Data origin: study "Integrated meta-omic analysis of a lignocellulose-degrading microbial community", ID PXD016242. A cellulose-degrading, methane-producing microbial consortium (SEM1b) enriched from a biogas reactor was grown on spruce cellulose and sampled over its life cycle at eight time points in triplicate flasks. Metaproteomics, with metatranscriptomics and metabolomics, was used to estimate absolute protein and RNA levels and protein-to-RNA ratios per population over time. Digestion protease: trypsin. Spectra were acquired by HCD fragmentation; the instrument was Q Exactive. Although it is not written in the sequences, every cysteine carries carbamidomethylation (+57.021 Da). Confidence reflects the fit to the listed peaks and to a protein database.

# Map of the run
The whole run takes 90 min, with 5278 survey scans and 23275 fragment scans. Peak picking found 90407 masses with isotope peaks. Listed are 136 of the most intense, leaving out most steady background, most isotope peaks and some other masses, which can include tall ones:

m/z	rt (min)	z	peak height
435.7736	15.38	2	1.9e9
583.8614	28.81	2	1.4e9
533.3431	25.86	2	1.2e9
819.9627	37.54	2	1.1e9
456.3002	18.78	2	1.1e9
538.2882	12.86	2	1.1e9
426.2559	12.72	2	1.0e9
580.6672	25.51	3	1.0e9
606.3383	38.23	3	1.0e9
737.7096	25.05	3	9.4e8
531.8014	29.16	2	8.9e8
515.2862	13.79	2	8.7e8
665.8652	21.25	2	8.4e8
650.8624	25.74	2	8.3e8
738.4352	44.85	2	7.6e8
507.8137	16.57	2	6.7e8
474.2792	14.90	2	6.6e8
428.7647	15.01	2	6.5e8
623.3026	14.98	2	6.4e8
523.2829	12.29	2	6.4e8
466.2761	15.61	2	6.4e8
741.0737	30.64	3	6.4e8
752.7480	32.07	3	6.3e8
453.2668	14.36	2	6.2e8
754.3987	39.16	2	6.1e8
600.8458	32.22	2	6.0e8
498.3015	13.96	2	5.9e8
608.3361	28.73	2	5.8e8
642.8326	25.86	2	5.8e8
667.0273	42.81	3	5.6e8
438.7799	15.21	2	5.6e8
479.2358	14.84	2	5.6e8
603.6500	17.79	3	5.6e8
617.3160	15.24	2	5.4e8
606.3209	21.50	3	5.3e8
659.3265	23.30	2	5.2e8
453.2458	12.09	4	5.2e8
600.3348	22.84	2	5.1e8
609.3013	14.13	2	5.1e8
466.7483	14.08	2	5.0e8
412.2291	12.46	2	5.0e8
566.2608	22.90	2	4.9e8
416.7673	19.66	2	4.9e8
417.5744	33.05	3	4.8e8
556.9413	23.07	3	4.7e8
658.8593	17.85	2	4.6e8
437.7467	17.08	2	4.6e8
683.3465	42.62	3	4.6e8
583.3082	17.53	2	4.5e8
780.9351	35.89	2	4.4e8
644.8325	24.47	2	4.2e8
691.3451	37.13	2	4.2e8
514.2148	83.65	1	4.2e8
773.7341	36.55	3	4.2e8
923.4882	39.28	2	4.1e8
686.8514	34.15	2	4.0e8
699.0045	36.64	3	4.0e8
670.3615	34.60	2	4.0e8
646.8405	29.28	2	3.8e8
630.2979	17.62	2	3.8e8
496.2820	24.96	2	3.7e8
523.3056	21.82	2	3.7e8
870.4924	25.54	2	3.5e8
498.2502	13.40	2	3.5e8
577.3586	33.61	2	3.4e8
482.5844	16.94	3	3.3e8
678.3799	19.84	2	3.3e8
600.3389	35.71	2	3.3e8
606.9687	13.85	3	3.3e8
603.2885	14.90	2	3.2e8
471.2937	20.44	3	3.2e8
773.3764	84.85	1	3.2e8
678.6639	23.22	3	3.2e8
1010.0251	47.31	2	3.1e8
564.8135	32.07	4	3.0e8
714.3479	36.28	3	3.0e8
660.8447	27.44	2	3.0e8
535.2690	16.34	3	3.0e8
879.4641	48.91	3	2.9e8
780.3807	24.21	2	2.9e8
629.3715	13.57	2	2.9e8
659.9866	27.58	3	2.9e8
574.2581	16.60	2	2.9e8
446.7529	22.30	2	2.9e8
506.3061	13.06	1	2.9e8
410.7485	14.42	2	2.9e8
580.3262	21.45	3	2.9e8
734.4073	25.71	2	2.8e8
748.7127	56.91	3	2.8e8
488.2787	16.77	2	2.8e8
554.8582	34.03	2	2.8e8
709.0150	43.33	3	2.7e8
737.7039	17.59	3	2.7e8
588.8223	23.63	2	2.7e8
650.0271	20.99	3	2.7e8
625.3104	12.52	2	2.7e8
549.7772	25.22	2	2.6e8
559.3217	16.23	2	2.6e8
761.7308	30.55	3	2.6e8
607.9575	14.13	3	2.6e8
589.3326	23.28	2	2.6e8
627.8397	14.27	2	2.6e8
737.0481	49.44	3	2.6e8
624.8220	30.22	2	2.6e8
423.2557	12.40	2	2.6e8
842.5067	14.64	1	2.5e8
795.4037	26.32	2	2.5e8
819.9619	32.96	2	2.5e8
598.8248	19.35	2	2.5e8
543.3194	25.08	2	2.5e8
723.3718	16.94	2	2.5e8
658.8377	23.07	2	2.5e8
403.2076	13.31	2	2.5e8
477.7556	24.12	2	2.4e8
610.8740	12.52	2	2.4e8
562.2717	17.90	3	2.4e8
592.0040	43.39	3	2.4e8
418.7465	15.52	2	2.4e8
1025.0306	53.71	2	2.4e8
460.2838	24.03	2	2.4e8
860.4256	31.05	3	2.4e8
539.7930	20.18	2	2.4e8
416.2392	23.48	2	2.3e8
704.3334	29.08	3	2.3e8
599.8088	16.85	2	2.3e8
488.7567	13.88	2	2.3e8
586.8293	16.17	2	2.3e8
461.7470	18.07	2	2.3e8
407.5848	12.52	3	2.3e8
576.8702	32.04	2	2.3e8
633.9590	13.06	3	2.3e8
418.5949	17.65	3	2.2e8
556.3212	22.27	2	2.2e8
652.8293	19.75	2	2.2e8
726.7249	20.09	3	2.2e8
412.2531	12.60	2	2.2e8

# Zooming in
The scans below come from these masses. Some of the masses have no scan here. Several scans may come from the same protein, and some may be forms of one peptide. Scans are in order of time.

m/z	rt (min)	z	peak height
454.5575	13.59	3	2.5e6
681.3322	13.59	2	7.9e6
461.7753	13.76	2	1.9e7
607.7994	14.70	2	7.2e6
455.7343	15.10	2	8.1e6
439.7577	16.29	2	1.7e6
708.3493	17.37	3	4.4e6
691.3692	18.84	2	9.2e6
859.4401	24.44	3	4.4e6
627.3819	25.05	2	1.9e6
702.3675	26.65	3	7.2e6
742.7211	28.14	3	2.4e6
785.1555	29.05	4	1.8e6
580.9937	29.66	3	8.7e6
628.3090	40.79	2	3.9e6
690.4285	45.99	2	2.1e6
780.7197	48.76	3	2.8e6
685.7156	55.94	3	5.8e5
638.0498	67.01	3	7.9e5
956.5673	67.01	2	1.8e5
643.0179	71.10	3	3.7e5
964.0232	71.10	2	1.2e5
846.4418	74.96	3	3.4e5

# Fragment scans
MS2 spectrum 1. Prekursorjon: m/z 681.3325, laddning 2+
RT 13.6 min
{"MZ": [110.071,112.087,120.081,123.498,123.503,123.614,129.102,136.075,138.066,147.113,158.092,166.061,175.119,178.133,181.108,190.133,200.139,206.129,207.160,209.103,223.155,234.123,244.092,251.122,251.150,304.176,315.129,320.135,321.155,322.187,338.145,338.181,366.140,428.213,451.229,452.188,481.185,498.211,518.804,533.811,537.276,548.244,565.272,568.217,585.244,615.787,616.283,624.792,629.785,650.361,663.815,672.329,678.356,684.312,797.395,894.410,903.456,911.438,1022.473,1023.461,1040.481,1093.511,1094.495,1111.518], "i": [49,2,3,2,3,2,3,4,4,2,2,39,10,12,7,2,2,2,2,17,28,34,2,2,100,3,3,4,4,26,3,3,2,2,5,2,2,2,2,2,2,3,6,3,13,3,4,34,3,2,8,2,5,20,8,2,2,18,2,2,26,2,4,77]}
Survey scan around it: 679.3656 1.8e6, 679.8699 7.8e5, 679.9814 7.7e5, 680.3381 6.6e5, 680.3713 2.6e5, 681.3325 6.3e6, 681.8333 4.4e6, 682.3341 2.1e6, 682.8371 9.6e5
Possible identities:
#1 LHAENIVSCYR (confident)
Protein: Oxidoreductase domain protein (Cst_c10340, L7VMR0, Thermoclostridium stercorarium)
Peaks accounted for:
y1+ +R	175.119
y2+ +Y	338.181
y3+ +C	498.211
y4+ +S	585.244
y5+ +V	684.312
y6+ +I	797.395
y7+ +N	911.438
y8+ +E	1040.481
y9+ +A	1111.518
y10++ +H	624.792
b2+ +LH	251.150
b3+ +A	322.187
b4+ +E	451.229
b5+ +N	565.272
b6+ +I	678.356
y1-NH3+	158.092
y2-NH3+	321.155
y3-NH3+	481.185
y4-NH3+	568.217
y7-NH3+	894.410
y8-H2O+	1022.473
y8-NH3+	1023.461
y9-H2O+	1093.511
y9-NH3+	1094.495
y10-H2O++	615.787
y10-NH3++	616.283
b3-H2O+	304.176
b5-NH3+	548.244
a2+	223.155
a5+	537.276
a6+	650.361
p-H2O++	672.329
int. HA-CO	181.108
int. HA	209.103
int. EN	244.092
int. AEN	315.129
int. HAE-H2O	320.135
int. HAE	338.145
int. AENI	428.213
int. HAEN	452.188
imm. H	110.071
imm. R-NH3	112.087
imm. Y	136.075

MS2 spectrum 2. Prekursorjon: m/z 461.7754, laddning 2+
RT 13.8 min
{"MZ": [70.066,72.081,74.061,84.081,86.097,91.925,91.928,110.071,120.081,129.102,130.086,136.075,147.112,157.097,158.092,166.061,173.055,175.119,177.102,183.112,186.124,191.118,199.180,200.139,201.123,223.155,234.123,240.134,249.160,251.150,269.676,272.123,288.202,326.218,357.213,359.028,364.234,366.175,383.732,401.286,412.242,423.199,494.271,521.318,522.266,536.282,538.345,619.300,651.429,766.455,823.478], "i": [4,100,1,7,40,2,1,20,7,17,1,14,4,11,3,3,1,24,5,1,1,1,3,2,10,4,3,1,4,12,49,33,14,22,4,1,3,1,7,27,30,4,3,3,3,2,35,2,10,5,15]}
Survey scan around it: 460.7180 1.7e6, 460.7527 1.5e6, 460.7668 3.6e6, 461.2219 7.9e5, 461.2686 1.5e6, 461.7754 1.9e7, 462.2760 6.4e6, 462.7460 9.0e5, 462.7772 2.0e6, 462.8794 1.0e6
Possible identities: not identified

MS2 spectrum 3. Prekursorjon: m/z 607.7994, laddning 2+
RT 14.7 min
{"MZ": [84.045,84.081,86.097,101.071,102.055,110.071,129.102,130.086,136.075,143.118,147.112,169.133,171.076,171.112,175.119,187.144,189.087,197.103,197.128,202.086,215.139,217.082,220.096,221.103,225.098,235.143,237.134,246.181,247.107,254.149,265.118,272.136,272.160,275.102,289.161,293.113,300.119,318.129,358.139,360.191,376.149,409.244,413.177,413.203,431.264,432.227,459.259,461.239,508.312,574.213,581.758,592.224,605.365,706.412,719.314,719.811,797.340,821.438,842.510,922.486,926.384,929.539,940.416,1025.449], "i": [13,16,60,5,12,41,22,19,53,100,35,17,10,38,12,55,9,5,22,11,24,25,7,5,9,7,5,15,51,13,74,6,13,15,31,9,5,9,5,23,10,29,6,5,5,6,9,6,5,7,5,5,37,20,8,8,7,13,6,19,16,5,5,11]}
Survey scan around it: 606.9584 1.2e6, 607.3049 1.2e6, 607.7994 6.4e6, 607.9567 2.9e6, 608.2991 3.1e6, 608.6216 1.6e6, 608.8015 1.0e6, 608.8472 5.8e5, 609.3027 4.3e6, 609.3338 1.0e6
Possible identities:
#1 EYTDTPVYVK (confident)
Protein: Acetyl-CoA acetyltransferase (MTH_793, O26884, Methanothermobacter thermautotrophicus)
Peaks accounted for:
y1+ +K	147.112
y2+ +V	246.181
y3+ +Y	409.244
y4+ +V	508.312
y5+ +P	605.365
y6+ +T	706.412
y7+ +D	821.438
y8+ +T	922.486
b2+ +EY	293.113
y1-H2O+	129.102
y1-NH3+	130.086
b2-H2O+	275.102
b3-H2O+	376.149
b5-H2O+	592.224
a1+	102.055
a2+	265.118
int. TDT-H2O	300.119
int. TDT	318.129
int. PVY	360.191
int. DTPV	413.203
int. PVYV	459.259
int. TPVY	461.239
imm. E-H2O	84.045
imm. K-NH3	84.081
imm. Y	136.075

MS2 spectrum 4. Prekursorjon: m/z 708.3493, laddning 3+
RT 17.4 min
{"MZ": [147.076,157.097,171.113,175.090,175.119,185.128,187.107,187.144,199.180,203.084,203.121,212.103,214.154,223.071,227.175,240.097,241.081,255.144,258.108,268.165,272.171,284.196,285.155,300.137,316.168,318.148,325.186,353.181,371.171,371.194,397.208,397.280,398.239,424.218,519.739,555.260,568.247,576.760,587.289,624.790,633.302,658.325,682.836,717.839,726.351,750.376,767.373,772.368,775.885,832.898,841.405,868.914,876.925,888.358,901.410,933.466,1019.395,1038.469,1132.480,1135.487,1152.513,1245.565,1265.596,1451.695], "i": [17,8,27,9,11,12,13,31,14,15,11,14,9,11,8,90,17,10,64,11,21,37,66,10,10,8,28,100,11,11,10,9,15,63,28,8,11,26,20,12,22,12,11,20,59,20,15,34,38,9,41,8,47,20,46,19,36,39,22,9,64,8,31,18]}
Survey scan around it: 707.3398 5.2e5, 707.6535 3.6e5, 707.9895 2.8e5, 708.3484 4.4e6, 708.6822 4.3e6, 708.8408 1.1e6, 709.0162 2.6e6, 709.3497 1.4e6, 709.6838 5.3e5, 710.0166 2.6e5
Possible identities:
#1 EQLAMVSVINHENASNNPR (confident)
Protein: Acetyl-CoA acetyltransferase (MTH_793, O26884, Methanothermobacter thermautotrophicus)
Peaks accounted for:
y1+ +R	175.119
y2+ +P	272.171
y5+ +SNN	587.289
y6+ +A	658.325
y7+ +N	772.368
y8+ +E	901.410
y9+ +H	1038.469
y9++	519.739
y10+ +N	1152.513
y10++	576.760
y11+ +I	1265.596
y11++	633.302
y12++ +V	682.836
y13+ +S	1451.695
y13++	726.351
y14++ +V	775.885
y15++ +M	841.405
y16++ +A	876.925
y17++ +L	933.466
b2+ +EQ	258.108
b3+ +L	371.194
y2-NH3+	255.144
y10-NH3+	1135.487
y10-NH3++	568.247
y11-NH3++	624.790
y13-NH3++	717.839
y14-NH3++	767.373
y15-NH3++	832.898
b2-H2O+	240.097
b2-NH3+	241.081
b3-H2O+	353.181
b4-H2O+	424.218
b5-H2O+	555.260
int. AM-CO	175.090
int. LA	185.128
int. VS	187.107
int. AM	203.084
int. NP	212.103
int. MVS-H2O	300.137
int. LAM	316.168
int. MVS	318.148

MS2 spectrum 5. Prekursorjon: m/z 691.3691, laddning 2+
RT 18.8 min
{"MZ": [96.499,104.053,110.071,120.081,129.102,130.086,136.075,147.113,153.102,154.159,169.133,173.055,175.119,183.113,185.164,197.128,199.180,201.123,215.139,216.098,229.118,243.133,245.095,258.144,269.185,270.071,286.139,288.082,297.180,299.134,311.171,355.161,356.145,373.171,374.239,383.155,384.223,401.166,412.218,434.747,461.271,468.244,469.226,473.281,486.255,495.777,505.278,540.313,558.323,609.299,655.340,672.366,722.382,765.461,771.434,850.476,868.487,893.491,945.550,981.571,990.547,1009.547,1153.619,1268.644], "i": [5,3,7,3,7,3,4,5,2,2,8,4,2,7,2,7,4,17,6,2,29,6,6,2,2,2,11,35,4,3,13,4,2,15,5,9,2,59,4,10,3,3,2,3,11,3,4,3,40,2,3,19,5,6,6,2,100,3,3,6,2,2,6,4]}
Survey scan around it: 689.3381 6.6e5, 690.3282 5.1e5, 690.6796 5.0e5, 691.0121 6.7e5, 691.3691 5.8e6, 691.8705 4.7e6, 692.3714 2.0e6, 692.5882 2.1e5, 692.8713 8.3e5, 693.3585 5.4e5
Possible identities:
#1 IDGDIPVNPSGGLK (confident)
Protein: Acetyl-CoA acetyltransferase (MTH_793, O26884, Methanothermobacter thermautotrophicus)
Peaks accounted for:
y1+ +K	147.113
y4+ +GGL	374.239
y5+ +S	461.271
y6+ +P	558.323
y7+ +N	672.366
y8+ +V	771.434
y9+ +P	868.487
y9++	434.747
y10+ +I	981.571
y12+ +GD	1153.619
y13+ +D	1268.644
b2+ +ID	229.118
b3+ +G	286.139
b4+ +D	401.166
y1-H2O+	129.102
y1-NH3+	130.086
y6-H2O+	540.313
y7-NH3+	655.340
y9-H2O+	850.476
b4-H2O+	383.155
a2+	201.123
a3+	258.144
a4+	373.171
int. PV-CO	169.133
int. DG	173.055
int. PV	197.128
int. DGD	288.082
int. NPS	299.134
int. PVN	311.171
int. PSGGL	412.218

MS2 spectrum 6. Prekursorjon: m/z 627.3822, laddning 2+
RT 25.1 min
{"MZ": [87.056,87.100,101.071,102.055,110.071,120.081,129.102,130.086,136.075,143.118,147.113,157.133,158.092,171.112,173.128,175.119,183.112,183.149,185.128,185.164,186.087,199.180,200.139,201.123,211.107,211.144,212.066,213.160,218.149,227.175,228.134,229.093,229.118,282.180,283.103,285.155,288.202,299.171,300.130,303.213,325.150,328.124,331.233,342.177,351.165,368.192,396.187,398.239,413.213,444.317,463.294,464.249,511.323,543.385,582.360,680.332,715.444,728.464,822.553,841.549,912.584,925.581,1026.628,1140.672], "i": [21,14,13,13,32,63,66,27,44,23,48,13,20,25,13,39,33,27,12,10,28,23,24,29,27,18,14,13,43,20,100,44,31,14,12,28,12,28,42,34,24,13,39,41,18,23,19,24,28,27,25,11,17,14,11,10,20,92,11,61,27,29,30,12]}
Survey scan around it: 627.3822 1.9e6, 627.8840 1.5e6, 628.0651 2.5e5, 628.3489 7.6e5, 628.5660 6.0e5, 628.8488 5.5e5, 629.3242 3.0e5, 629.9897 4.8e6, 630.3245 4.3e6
Possible identities:
#1 INNALGQVLLAK (confident)
Protein: Tryptophan synthase beta chain (trpB, B5Y6K9, Coprothermobacter proteolyticus)
Peaks accounted for:
y1+ +K	147.113
y2+ +A	218.149
y3+ +L	331.233
y4+ +L	444.317
y5+ +V	543.385
y7+ +GQ	728.464
y8+ +L	841.549
y9+ +A	912.584
y10+ +N	1026.628
y11+ +N	1140.672
b2+ +IN	228.134
b3+ +N	342.177
b4+ +A	413.213
y1-H2O+	129.102
y1-NH3+	130.086
y2-NH3+	201.123
b2-NH3+	211.107
b3-NH3+	325.150
b4-NH3+	396.187
a2+	200.139
int. LG-CO	143.118
int. AL-CO	157.133
int. NA-CO	158.092
int. LG	171.112
int. AL	185.128
int. VL-CO	185.164
int. NA	186.087
int. LL-CO	199.180
int. VL	213.160
int. LL	227.175
int. NN	229.093
int. GQV	285.155
int. NAL	299.171
int. NNA	300.130
int. LGQV	398.239
imm. N	87.056
imm. Q	101.071

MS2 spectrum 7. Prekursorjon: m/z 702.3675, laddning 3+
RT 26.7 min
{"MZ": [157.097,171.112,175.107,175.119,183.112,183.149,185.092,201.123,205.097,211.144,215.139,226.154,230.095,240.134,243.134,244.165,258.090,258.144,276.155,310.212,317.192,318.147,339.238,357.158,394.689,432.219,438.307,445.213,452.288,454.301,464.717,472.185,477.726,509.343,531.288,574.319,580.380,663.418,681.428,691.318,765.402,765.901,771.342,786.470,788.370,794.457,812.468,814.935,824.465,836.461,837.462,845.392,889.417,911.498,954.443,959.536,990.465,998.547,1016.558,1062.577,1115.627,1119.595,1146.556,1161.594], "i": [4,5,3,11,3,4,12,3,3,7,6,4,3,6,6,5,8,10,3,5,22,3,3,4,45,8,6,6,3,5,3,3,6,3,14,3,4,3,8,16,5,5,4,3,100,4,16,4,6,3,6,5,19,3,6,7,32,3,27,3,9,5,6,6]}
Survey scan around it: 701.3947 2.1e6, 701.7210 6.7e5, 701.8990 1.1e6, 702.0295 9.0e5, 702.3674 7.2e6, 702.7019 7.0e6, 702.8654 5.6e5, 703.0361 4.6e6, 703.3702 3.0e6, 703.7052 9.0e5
Possible identities:
#1 SGIM[+15.9949]AVASGYHDIVIAAGVEK via the M+1 peak (possible)
Protein: Acetyl-CoA acetyltransferase (MTH_793, O26884, Methanothermobacter thermautotrophicus), if the peptide is right
Peaks accounted for:
y2+ +EK	276.155
y6+	574.319
y8+ +VI	786.470
y15++	765.402
y16++ +V	814.935
b3+ +SGI	258.144
b3-H2O+	240.134
y15++ isotope	765.901

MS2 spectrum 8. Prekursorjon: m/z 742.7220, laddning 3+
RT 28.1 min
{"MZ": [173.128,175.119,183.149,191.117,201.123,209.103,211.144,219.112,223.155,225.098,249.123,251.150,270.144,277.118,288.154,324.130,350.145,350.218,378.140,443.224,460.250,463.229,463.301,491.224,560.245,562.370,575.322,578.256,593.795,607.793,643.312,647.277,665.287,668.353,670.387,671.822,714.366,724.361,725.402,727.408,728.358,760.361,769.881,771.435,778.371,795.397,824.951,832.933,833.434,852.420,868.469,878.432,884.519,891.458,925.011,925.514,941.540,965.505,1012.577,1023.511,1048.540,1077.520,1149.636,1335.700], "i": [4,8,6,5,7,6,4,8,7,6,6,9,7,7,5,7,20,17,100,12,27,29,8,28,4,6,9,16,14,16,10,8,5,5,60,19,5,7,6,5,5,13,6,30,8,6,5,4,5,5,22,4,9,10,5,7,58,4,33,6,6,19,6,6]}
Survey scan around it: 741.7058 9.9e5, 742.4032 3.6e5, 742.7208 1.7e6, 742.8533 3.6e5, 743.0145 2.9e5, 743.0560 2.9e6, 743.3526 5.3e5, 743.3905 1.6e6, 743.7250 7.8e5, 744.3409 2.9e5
Possible identities:
#1 [-17.0265]-QEHISSLIADHAGLTPIPSTR (confident)
Protein: Acetyl-CoA acetyltransferase (MTH_793, O26884, Methanothermobacter thermautotrophicus)
Peaks accounted for:
y1+ +R	175.119
y4+ +PST	460.250
y6+ +PI	670.387
y7+ +T	771.435
y8+ +L	884.519
y9+ +G	941.540
y10+ +A	1012.577
y11+ +H	1149.636
y11++	575.322
y13+ +AD	1335.700
y13++	668.353
y16++ +SLI	824.951
y17++ +S	868.469
y18++ +I	925.011
b3+ +[-17.0265]-QEH	378.140
b4+ +I	491.224
b5+ +S	578.256
b6+ +S	665.287
b7+ +L	778.371
b8+ +I	891.458
b10+ +AD	1077.520
b11++ +H	607.793
b12++ +A	643.312
b13++ +G	671.822
b14++ +L	728.358
y4-NH3+	443.224
b5-H2O+	560.245
b6-H2O+	647.277
b7-H2O+	760.361
b15-H2O++	769.881
a3+	350.145
a4+	463.229
int. IS-CO	173.128
int. PI-CO	183.149
int. IS	201.123
int. HA	209.103
int. PI	211.144
int. HI-CO	223.155
int. HI	251.150
int. ISS-H2O	270.144
int. ISS	288.154
int. ADH	324.130
y18++ isotope	925.514

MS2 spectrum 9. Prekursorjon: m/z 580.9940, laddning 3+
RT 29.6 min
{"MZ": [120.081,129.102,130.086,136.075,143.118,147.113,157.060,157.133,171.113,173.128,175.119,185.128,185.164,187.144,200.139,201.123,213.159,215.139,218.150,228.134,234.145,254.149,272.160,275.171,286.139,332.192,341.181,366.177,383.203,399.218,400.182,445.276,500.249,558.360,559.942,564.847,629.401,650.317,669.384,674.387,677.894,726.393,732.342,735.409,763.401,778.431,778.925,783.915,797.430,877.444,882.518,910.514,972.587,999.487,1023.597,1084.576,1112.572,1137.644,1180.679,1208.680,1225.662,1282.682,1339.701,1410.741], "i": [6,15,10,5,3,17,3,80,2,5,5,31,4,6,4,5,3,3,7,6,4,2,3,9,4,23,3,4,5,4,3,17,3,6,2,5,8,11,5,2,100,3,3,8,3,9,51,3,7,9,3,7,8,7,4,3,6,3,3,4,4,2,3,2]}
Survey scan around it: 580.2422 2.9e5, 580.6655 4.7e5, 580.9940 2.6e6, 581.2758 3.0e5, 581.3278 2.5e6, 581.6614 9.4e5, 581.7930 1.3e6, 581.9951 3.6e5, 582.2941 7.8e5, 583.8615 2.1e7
Possible identities: none found
Part of the spectrum fits: ALSNPERPFVAILGGAK (3+, m/z 580.67): y1+ 147.113, b2+ 185.128, y2+ 218.150, b3+ 272.160, y3+ 275.171, y4+ 332.192, y5+ 445.276, y6+ 558.360, y7+ 629.401, y10+ 972.587

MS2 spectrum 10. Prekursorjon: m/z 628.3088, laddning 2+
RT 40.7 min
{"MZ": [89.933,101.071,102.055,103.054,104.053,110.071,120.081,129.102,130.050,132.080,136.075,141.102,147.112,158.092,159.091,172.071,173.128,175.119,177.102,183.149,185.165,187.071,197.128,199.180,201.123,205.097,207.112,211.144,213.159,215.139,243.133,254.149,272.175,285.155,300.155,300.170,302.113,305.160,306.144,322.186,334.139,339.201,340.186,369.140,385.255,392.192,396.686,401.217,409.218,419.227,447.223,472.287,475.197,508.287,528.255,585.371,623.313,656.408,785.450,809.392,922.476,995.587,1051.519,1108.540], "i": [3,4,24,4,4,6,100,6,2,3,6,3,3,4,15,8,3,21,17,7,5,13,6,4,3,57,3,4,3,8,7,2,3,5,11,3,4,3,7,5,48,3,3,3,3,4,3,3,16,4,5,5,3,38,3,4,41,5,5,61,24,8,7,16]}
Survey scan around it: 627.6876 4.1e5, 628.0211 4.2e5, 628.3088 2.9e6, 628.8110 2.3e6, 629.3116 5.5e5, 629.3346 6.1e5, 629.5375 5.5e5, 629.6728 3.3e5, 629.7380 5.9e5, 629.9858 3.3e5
Possible identities:
#1 FGELWDVSFR (confident)
Protein: Acetyl-CoA acetyltransferase (MTH_793, O26884, Methanothermobacter thermautotrophicus)
Peaks accounted for:
y1+ +R	175.119
y2+ +F	322.186
y3+ +S	409.218
y4+ +V	508.287
y5+ +D	623.313
y6+ +W	809.392
y7+ +L	922.476
y8+ +E	1051.519
y9+ +G	1108.540
b2+ +FG	205.097
b3+ +E	334.139
b4+ +L	447.223
y1-NH3+	158.092
y2-NH3+	305.160
y3-NH3+	392.192
y6-NH3++	396.686
a2+	177.102
a3+	306.144
a4+	419.227
int. GE	187.071
int. EL-CO	215.139
int. EL	243.133
int. LW-CO	272.175
int. GEL	300.155
int. LW	300.170
int. WD	302.113
imm. E	102.055
imm. F	120.081
imm. W	159.091

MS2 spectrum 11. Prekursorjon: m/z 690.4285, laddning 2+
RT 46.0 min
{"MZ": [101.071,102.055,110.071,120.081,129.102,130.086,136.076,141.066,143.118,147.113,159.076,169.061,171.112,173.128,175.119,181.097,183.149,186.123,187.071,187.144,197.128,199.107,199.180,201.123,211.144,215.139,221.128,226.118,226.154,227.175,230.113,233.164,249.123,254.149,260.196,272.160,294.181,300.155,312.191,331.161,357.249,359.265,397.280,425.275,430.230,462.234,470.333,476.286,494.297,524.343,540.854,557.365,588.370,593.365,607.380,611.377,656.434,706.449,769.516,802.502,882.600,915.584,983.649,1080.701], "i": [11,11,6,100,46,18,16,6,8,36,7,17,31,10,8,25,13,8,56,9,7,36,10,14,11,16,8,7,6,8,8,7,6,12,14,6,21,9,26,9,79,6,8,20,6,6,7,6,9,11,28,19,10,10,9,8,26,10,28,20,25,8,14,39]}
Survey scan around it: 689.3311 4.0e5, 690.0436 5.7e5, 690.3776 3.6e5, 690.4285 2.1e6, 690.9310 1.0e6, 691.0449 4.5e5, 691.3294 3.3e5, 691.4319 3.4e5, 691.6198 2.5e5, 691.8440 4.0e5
Possible identities:
#1 EGIPTLLVSIPLK (confident)
Protein: Peptidase M42 family protein (Cthe_0607, A3DD13, Acetivibrio thermocellus)
Peaks accounted for:
y1+ +K	147.113
y2+ +L	260.196
y3+ +P	357.249
y4+ +I	470.333
y5+ +S	557.365
y6+ +V	656.434
y7+ +L	769.516
y8+ +L	882.600
y9+ +T	983.649
y10+ +P	1080.701
y10++	540.854
b2+ +EG	187.071
b3+ +I	300.155
y1-H2O+	129.102
y1-NH3+	130.086
b2-H2O+	169.061
a1+	102.055
a2+	159.076
a3+	272.160
int. GI-CO	143.118
int. GI	171.112
int. SI-CO	173.128
int. PT-H2O	181.097
int. IP-CO	183.149
int. TL-CO	187.144
int. TL-H2O	197.128
int. PT	199.107
int. LL-CO	199.180
int. SI	201.123
int. IP	211.144
int. TL	215.139
int. LL	227.175
int. IPT-H2O	294.181
int. IPT	312.191
int. IPTL	425.275
int. PTLLV	524.343
int. PTLLVS	611.377
Further peaks fit a co-eluting peptide: GKDPFM[+15.9949]AAATFILTTQVLK (3+, m/z 690.04): b2+ 186.123, y3+ 359.265, y5+ 588.370, y7+ 802.502, y8+ 915.584

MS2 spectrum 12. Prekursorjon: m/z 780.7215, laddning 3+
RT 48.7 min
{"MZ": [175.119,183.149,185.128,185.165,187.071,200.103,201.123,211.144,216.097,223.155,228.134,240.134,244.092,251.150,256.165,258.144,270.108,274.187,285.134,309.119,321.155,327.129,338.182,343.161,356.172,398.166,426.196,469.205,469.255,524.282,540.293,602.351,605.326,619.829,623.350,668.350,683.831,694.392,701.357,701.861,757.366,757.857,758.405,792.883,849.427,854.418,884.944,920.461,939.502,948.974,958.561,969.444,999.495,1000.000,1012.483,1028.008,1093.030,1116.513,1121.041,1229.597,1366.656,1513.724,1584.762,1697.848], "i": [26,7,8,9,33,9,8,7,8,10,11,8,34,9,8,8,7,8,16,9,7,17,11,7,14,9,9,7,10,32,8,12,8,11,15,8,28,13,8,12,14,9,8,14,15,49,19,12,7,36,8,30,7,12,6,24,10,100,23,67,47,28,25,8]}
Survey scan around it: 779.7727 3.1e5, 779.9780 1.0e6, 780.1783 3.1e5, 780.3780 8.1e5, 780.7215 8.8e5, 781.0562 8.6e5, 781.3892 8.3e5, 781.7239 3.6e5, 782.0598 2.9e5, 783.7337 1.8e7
Possible identities:
#1 VGEGTGAALAFHIFDCAVSVYR (confident)
Protein: Nicotinate-nucleotide--dimethylbenzimidazole phosphoribosyltransferase (cobT, A3DF00, Acetivibrio thermocellus)
Peaks accounted for:
y1+ +R	175.119
y2+ +Y	338.182
y4+ +SV	524.282
y5+ +V	623.350
y6+ +A	694.392
y7+ +C	854.418
y8+ +D	969.444
y9+ +F	1116.513
y10+ +I	1229.597
y11+ +H	1366.656
y11++	683.831
y12+ +F	1513.724
y12++	757.366
y13+ +A	1584.762
y13++	792.883
y14+ +L	1697.848
y14++	849.427
y15++ +A	884.944
y16++ +A	920.461
y17++ +G	948.974
y18++ +T	999.495
y19++ +G	1028.008
y21++ +GE	1121.041
b4+	343.161
y2-NH3+	321.155
b5-H2O+	426.196
a3+	258.144
int. AL	185.128
int. GE	187.071
int. GAA	200.103
int. GTG	216.097
int. HI-CO	223.155
int. GEG	244.092
int. HI	251.150
int. AAL	256.165
int. FH	285.134
int. AFH	356.172
int. LAFH	469.255
y18++ isotope	1000.000

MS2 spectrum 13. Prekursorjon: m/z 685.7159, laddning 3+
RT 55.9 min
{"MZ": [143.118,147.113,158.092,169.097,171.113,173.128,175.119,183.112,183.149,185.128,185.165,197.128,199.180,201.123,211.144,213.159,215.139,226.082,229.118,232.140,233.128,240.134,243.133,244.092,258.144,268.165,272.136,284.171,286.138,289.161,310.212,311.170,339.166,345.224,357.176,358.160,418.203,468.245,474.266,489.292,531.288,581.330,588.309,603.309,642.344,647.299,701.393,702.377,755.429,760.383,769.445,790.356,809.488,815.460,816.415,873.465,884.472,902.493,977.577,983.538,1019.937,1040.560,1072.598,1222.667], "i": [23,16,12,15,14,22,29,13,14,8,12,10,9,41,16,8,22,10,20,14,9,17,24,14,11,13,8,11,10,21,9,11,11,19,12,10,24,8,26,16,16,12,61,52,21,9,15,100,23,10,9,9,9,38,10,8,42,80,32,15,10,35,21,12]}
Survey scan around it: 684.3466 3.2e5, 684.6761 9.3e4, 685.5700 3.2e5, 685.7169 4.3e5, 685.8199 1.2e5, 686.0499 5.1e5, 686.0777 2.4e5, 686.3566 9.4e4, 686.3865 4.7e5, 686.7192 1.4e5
Possible identities:
#1 KEAIEAIEVGISIVEELGR (confident)
Protein: Nicotinate-nucleotide--dimethylbenzimidazole phosphoribosyltransferase (cobT, A3DF00, Acetivibrio thermocellus)
Peaks accounted for:
y1+ +R	175.119
y2+ +G	232.140
y3+ +L	345.224
y4+ +E	474.266
y5+ +E	603.309
y6+ +V	702.377
y7+ +I	815.460
y8+ +S	902.493
y10+ +GI	1072.598
b2+ +KE	258.144
b6+	642.344
b7+ +I	755.429
b8+ +E	884.472
b9+ +V	983.538
b10+ +G	1040.560
y1-NH3+	158.092
b2-H2O+	240.134
b3-H2O+	311.170
b12-H2O+	1222.667
int. GI-CO	143.118
int. GI	171.113
int. IS-CO	173.128
int. IS-H2O	183.112
int. AI	185.128
int. IV-CO	185.165
int. IS	201.123
int. IV	213.159
int. IE-CO	215.139
int. EV	229.118
int. IE	243.133
int. EVG	286.138
int. VEE	358.160

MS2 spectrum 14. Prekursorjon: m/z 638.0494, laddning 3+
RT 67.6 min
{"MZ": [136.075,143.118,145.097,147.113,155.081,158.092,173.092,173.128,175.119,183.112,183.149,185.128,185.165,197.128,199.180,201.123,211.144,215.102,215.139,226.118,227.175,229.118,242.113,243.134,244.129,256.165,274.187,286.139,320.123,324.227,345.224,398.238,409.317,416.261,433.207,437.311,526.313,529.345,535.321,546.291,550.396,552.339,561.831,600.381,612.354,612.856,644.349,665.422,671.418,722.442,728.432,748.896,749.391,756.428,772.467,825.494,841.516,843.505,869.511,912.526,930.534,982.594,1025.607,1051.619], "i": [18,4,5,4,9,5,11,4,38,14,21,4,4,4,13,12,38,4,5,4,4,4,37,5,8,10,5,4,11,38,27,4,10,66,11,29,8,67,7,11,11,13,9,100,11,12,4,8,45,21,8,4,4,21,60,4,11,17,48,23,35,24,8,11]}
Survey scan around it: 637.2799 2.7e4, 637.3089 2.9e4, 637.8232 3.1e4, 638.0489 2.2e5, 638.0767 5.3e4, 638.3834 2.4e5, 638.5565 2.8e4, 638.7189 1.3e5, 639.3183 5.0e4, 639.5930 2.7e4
Possible identities:
#1 IPILIDGFISATAALAAVR (confident)
Protein: Nicotinate-nucleotide--dimethylbenzimidazole phosphoribosyltransferase (cobT, A3DF00, Acetivibrio thermocellus)
Peaks accounted for:
y1+ +R	175.119
y2+ +V	274.187
y3+ +A	345.224
y4+ +A	416.261
y5+ +L	529.345
y6+ +A	600.381
y7+ +A	671.418
y8+ +T	772.467
y9+ +A	843.505
y10+ +S	930.534
b2+ +IP	211.144
b3+ +I	324.227
b4+ +L	437.311
b5+ +I	550.396
b6+ +D	665.422
b7+ +G	722.442
b8+ +F	869.511
b9+ +I	982.594
y1-NH3+	158.092
y9-H2O+	825.494
y10-H2O+	912.526
y11-H2O+	1025.607
b10-H2O+	1051.619
a2+	183.149
a4+	409.317
a8+	841.516
int. AT-CO	145.097
int. AT-H2O	155.081
int. AT	173.092
int. IS-CO	173.128
int. IS-H2O	183.112
int. AL	185.128
int. IL-CO	199.180
int. IS	201.123
int. ATA-H2O	226.118
int. IL	227.175
int. ID	229.118
int. ATA	244.129
int. AAL	256.165
int. IDG	286.139
int. DGF	320.123
int. IDGF	433.207
int. PILID	552.339

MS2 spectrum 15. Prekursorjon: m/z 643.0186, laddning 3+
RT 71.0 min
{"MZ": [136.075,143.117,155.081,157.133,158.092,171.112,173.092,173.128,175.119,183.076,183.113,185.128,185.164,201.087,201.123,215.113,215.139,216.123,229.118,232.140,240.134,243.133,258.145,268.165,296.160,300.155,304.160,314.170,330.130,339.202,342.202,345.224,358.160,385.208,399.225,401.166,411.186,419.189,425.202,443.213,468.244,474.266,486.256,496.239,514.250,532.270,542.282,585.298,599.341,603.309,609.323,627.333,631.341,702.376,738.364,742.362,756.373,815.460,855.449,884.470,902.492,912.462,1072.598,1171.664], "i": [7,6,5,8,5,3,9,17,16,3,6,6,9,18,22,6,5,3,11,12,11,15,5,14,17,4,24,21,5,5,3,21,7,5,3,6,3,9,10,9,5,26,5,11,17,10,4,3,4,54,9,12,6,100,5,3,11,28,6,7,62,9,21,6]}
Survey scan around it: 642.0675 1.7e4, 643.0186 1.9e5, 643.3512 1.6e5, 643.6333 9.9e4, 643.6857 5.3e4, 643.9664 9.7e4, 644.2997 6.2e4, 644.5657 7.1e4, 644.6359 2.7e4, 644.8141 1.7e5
Compared with scan 13, this peptide measures about 128.09 Da lighter. Recurring here: that scan's y2+, y3+, y4+, y5+, y6+, y7+, y8+ and y10+. Shifted by that mass: that scan's b6+ to 514.250 (b5+ here), b7+ to 627.333 (b6+ here), b8+ to 756.373 (b7+ here), b9+ to 855.449 (b8+ here), b10+ to 912.462 (b9+ here).
Possible identities:
#1 EAIEAIEVGISIVEELGR (confident)
Protein: Nicotinate-nucleotide--dimethylbenzimidazole phosphoribosyltransferase (cobT, A3DF00, Acetivibrio thermocellus)
Peaks accounted for:
y1+ +R	175.119
y2+ +G	232.140
y3+ +L	345.224
y4+ +E	474.266
y5+ +E	603.309
y6+ +V	702.376
y7+ +I	815.460
y8+ +S	902.492
y10+ +GI	1072.598
y11+ +V	1171.664
b2+ +EA	201.087
b3+ +I	314.170
b4+ +E	443.213
b5+ +A	514.250
b6+ +I	627.333
b7+ +E	756.373
b8+ +V	855.449
b9+ +G	912.462
y1-NH3+	158.092
y2-NH3+	215.113
y5-H2O+	585.298
y7-H2O++	399.225
b2-H2O+	183.076
b3-H2O+	296.160
b4-H2O+	425.202
b5-H2O+	496.239
b6-H2O+	609.323
b7-H2O+	738.364
a2+	173.092
a5+	486.256
a6+	599.341
a9+	884.470
int. GI-CO	143.117
int. AI-CO	157.133
int. GI	171.112
int. IS-CO	173.128
int. IS-H2O	183.113
int. AI	185.128
int. IS	201.123
int. IE-CO	215.139
int. EV	229.118
int. GIS-H2O	240.134
int. IE	243.133
int. GIS	258.145
int. ELG	300.155
int. IEV	342.202
int. VEE	358.160
int. AIEA	385.208

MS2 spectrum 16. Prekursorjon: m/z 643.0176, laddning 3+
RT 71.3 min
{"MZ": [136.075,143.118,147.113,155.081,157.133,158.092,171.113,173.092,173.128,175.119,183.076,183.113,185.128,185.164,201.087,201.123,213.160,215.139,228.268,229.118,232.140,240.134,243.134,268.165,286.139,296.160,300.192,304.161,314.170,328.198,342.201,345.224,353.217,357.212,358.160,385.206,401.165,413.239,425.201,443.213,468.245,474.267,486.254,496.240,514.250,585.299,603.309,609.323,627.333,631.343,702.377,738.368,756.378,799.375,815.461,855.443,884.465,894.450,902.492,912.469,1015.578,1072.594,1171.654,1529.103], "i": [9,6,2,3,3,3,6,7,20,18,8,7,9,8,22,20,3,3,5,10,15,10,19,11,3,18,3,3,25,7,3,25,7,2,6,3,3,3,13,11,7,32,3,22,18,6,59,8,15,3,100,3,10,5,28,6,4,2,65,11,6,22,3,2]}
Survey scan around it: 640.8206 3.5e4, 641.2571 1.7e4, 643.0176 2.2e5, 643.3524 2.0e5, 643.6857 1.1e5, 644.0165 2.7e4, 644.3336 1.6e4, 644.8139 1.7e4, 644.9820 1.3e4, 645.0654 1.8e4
The same precursor as scan 15 and at about the same time. Shared peaks include that scan's y2+, y3+, y4+, y5+, y6+, y7+, y8+ and y10+.
Possible identities:
#1 EAIEAIEVGISIVEELGR (confident)
Protein: Nicotinate-nucleotide--dimethylbenzimidazole phosphoribosyltransferase (cobT, A3DF00, Acetivibrio thermocellus)
Peaks accounted for:
y1+ +R	175.119
y2+ +G	232.140
y3+ +L	345.224
y4+ +E	474.267
y5+ +E	603.309
y6+ +V	702.377
y7+ +I	815.461
y8+ +S	902.492
y9+ +I	1015.578
y10+ +G	1072.594
b2+ +EA	201.087
b3+ +I	314.170
b4+ +E	443.213
b5+ +A	514.250
b6+ +I	627.333
b7+ +E	756.378
b8+ +V	855.443
b9+ +G	912.469
y1-NH3+	158.092
y3-NH3+	328.198
y5-H2O+	585.299
b2-H2O+	183.076
b3-H2O+	296.160
b4-H2O+	425.201
b5-H2O+	496.240
b6-H2O+	609.323
b7-H2O+	738.368
b9-H2O+	894.450
a2+	173.092
a5+	486.254
a9+	884.465
int. GI-CO	143.118
int. AI-CO	157.133
int. GI	171.113
int. IS-CO	173.128
int. IS-H2O	183.113
int. AI	185.128
int. IV-CO	185.164
int. IS	201.123
int. IV	213.160
int. IE-CO	215.139
int. EV	229.118
int. IE	243.134
int. EVG	286.139
int. SIV	300.192
int. IEV	342.201
int. VGIS	357.212
int. VEE	358.160
int. AIEA	385.206
int. AIEV	413.239

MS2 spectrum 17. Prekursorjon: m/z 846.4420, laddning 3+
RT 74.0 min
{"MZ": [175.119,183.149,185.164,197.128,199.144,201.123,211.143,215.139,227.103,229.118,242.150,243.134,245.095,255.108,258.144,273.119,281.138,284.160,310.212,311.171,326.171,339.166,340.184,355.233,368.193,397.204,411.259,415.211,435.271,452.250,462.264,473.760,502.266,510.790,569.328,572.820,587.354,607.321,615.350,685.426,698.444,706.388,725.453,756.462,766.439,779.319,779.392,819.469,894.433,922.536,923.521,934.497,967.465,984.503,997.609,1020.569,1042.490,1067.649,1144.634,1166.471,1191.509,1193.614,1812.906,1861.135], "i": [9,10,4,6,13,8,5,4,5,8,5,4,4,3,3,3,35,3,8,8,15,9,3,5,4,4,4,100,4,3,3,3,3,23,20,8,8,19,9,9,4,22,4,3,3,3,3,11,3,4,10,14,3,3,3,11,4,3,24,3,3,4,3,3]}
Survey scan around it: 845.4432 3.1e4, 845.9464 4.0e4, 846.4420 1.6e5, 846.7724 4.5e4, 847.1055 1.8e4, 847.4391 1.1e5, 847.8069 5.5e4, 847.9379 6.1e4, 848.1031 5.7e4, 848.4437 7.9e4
Possible identities: unknown

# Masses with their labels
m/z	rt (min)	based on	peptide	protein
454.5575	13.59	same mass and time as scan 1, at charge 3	LHAENIVSCYR	Oxidoreductase domain protein (L7VMR0)
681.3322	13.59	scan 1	LHAENIVSCYR	Oxidoreductase domain protein (L7VMR0)
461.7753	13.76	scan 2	unlabelled	-
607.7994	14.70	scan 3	EYTDTPVYVK	MTH_793
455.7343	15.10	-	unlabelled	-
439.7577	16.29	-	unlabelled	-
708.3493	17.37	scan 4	EQLAMVSVINHENASNNPR	MTH_793
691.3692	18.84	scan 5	IDGDIPVNPSGGLK	MTH_793
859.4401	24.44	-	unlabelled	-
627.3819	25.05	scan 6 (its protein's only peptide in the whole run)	INNALGQVLLAK	trpB (rests on one peptide)
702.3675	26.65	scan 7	SGIM[+15.9949]AVASGYHDIVIAAGVEK via the M+1 peak (uncertain)	MTH_793, if the peptide is right
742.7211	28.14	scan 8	[-17.0265]-QEHISSLIADHAGLTPIPSTR	MTH_793
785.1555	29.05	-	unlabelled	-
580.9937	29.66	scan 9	unlabelled	-
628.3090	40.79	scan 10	FGELWDVSFR	MTH_793
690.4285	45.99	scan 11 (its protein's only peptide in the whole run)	EGIPTLLVSIPLK	Peptidase M42 family protein (A3DD13) (rests on one peptide)
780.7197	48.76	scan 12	VGEGTGAALAFHIFDCAVSVYR	cobT
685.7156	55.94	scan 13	KEAIEAIEVGISIVEELGR	cobT
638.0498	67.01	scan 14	IPILIDGFISATAALAAVR	cobT
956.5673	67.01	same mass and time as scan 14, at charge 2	IPILIDGFISATAALAAVR	cobT
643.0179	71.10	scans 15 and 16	EAIEAIEVGISIVEELGR	cobT
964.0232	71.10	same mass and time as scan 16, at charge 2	EAIEAIEVGISIVEELGR	cobT
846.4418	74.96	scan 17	unlabelled	-

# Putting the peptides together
- Scans 3, 4, 5, 8 and 10: 5 peptides of Acetyl-CoA acetyltransferase (MTH_793, O26884, Methanothermobacter thermautotrophicus). These scans cover residues 14-23, 60-80, 161-179, 226-235 and 315-328 of its 383 residues. Scan 7 may belong here too.
- Scans 12, 13, 14, 15 and 16: 4 peptides of Nicotinate-nucleotide--dimethylbenzimidazole phosphoribosyltransferase (cobT, A3DF00, Acetivibrio thermocellus). These scans cover residues 144-162, 256-274 and 313-334 of its 351 residues.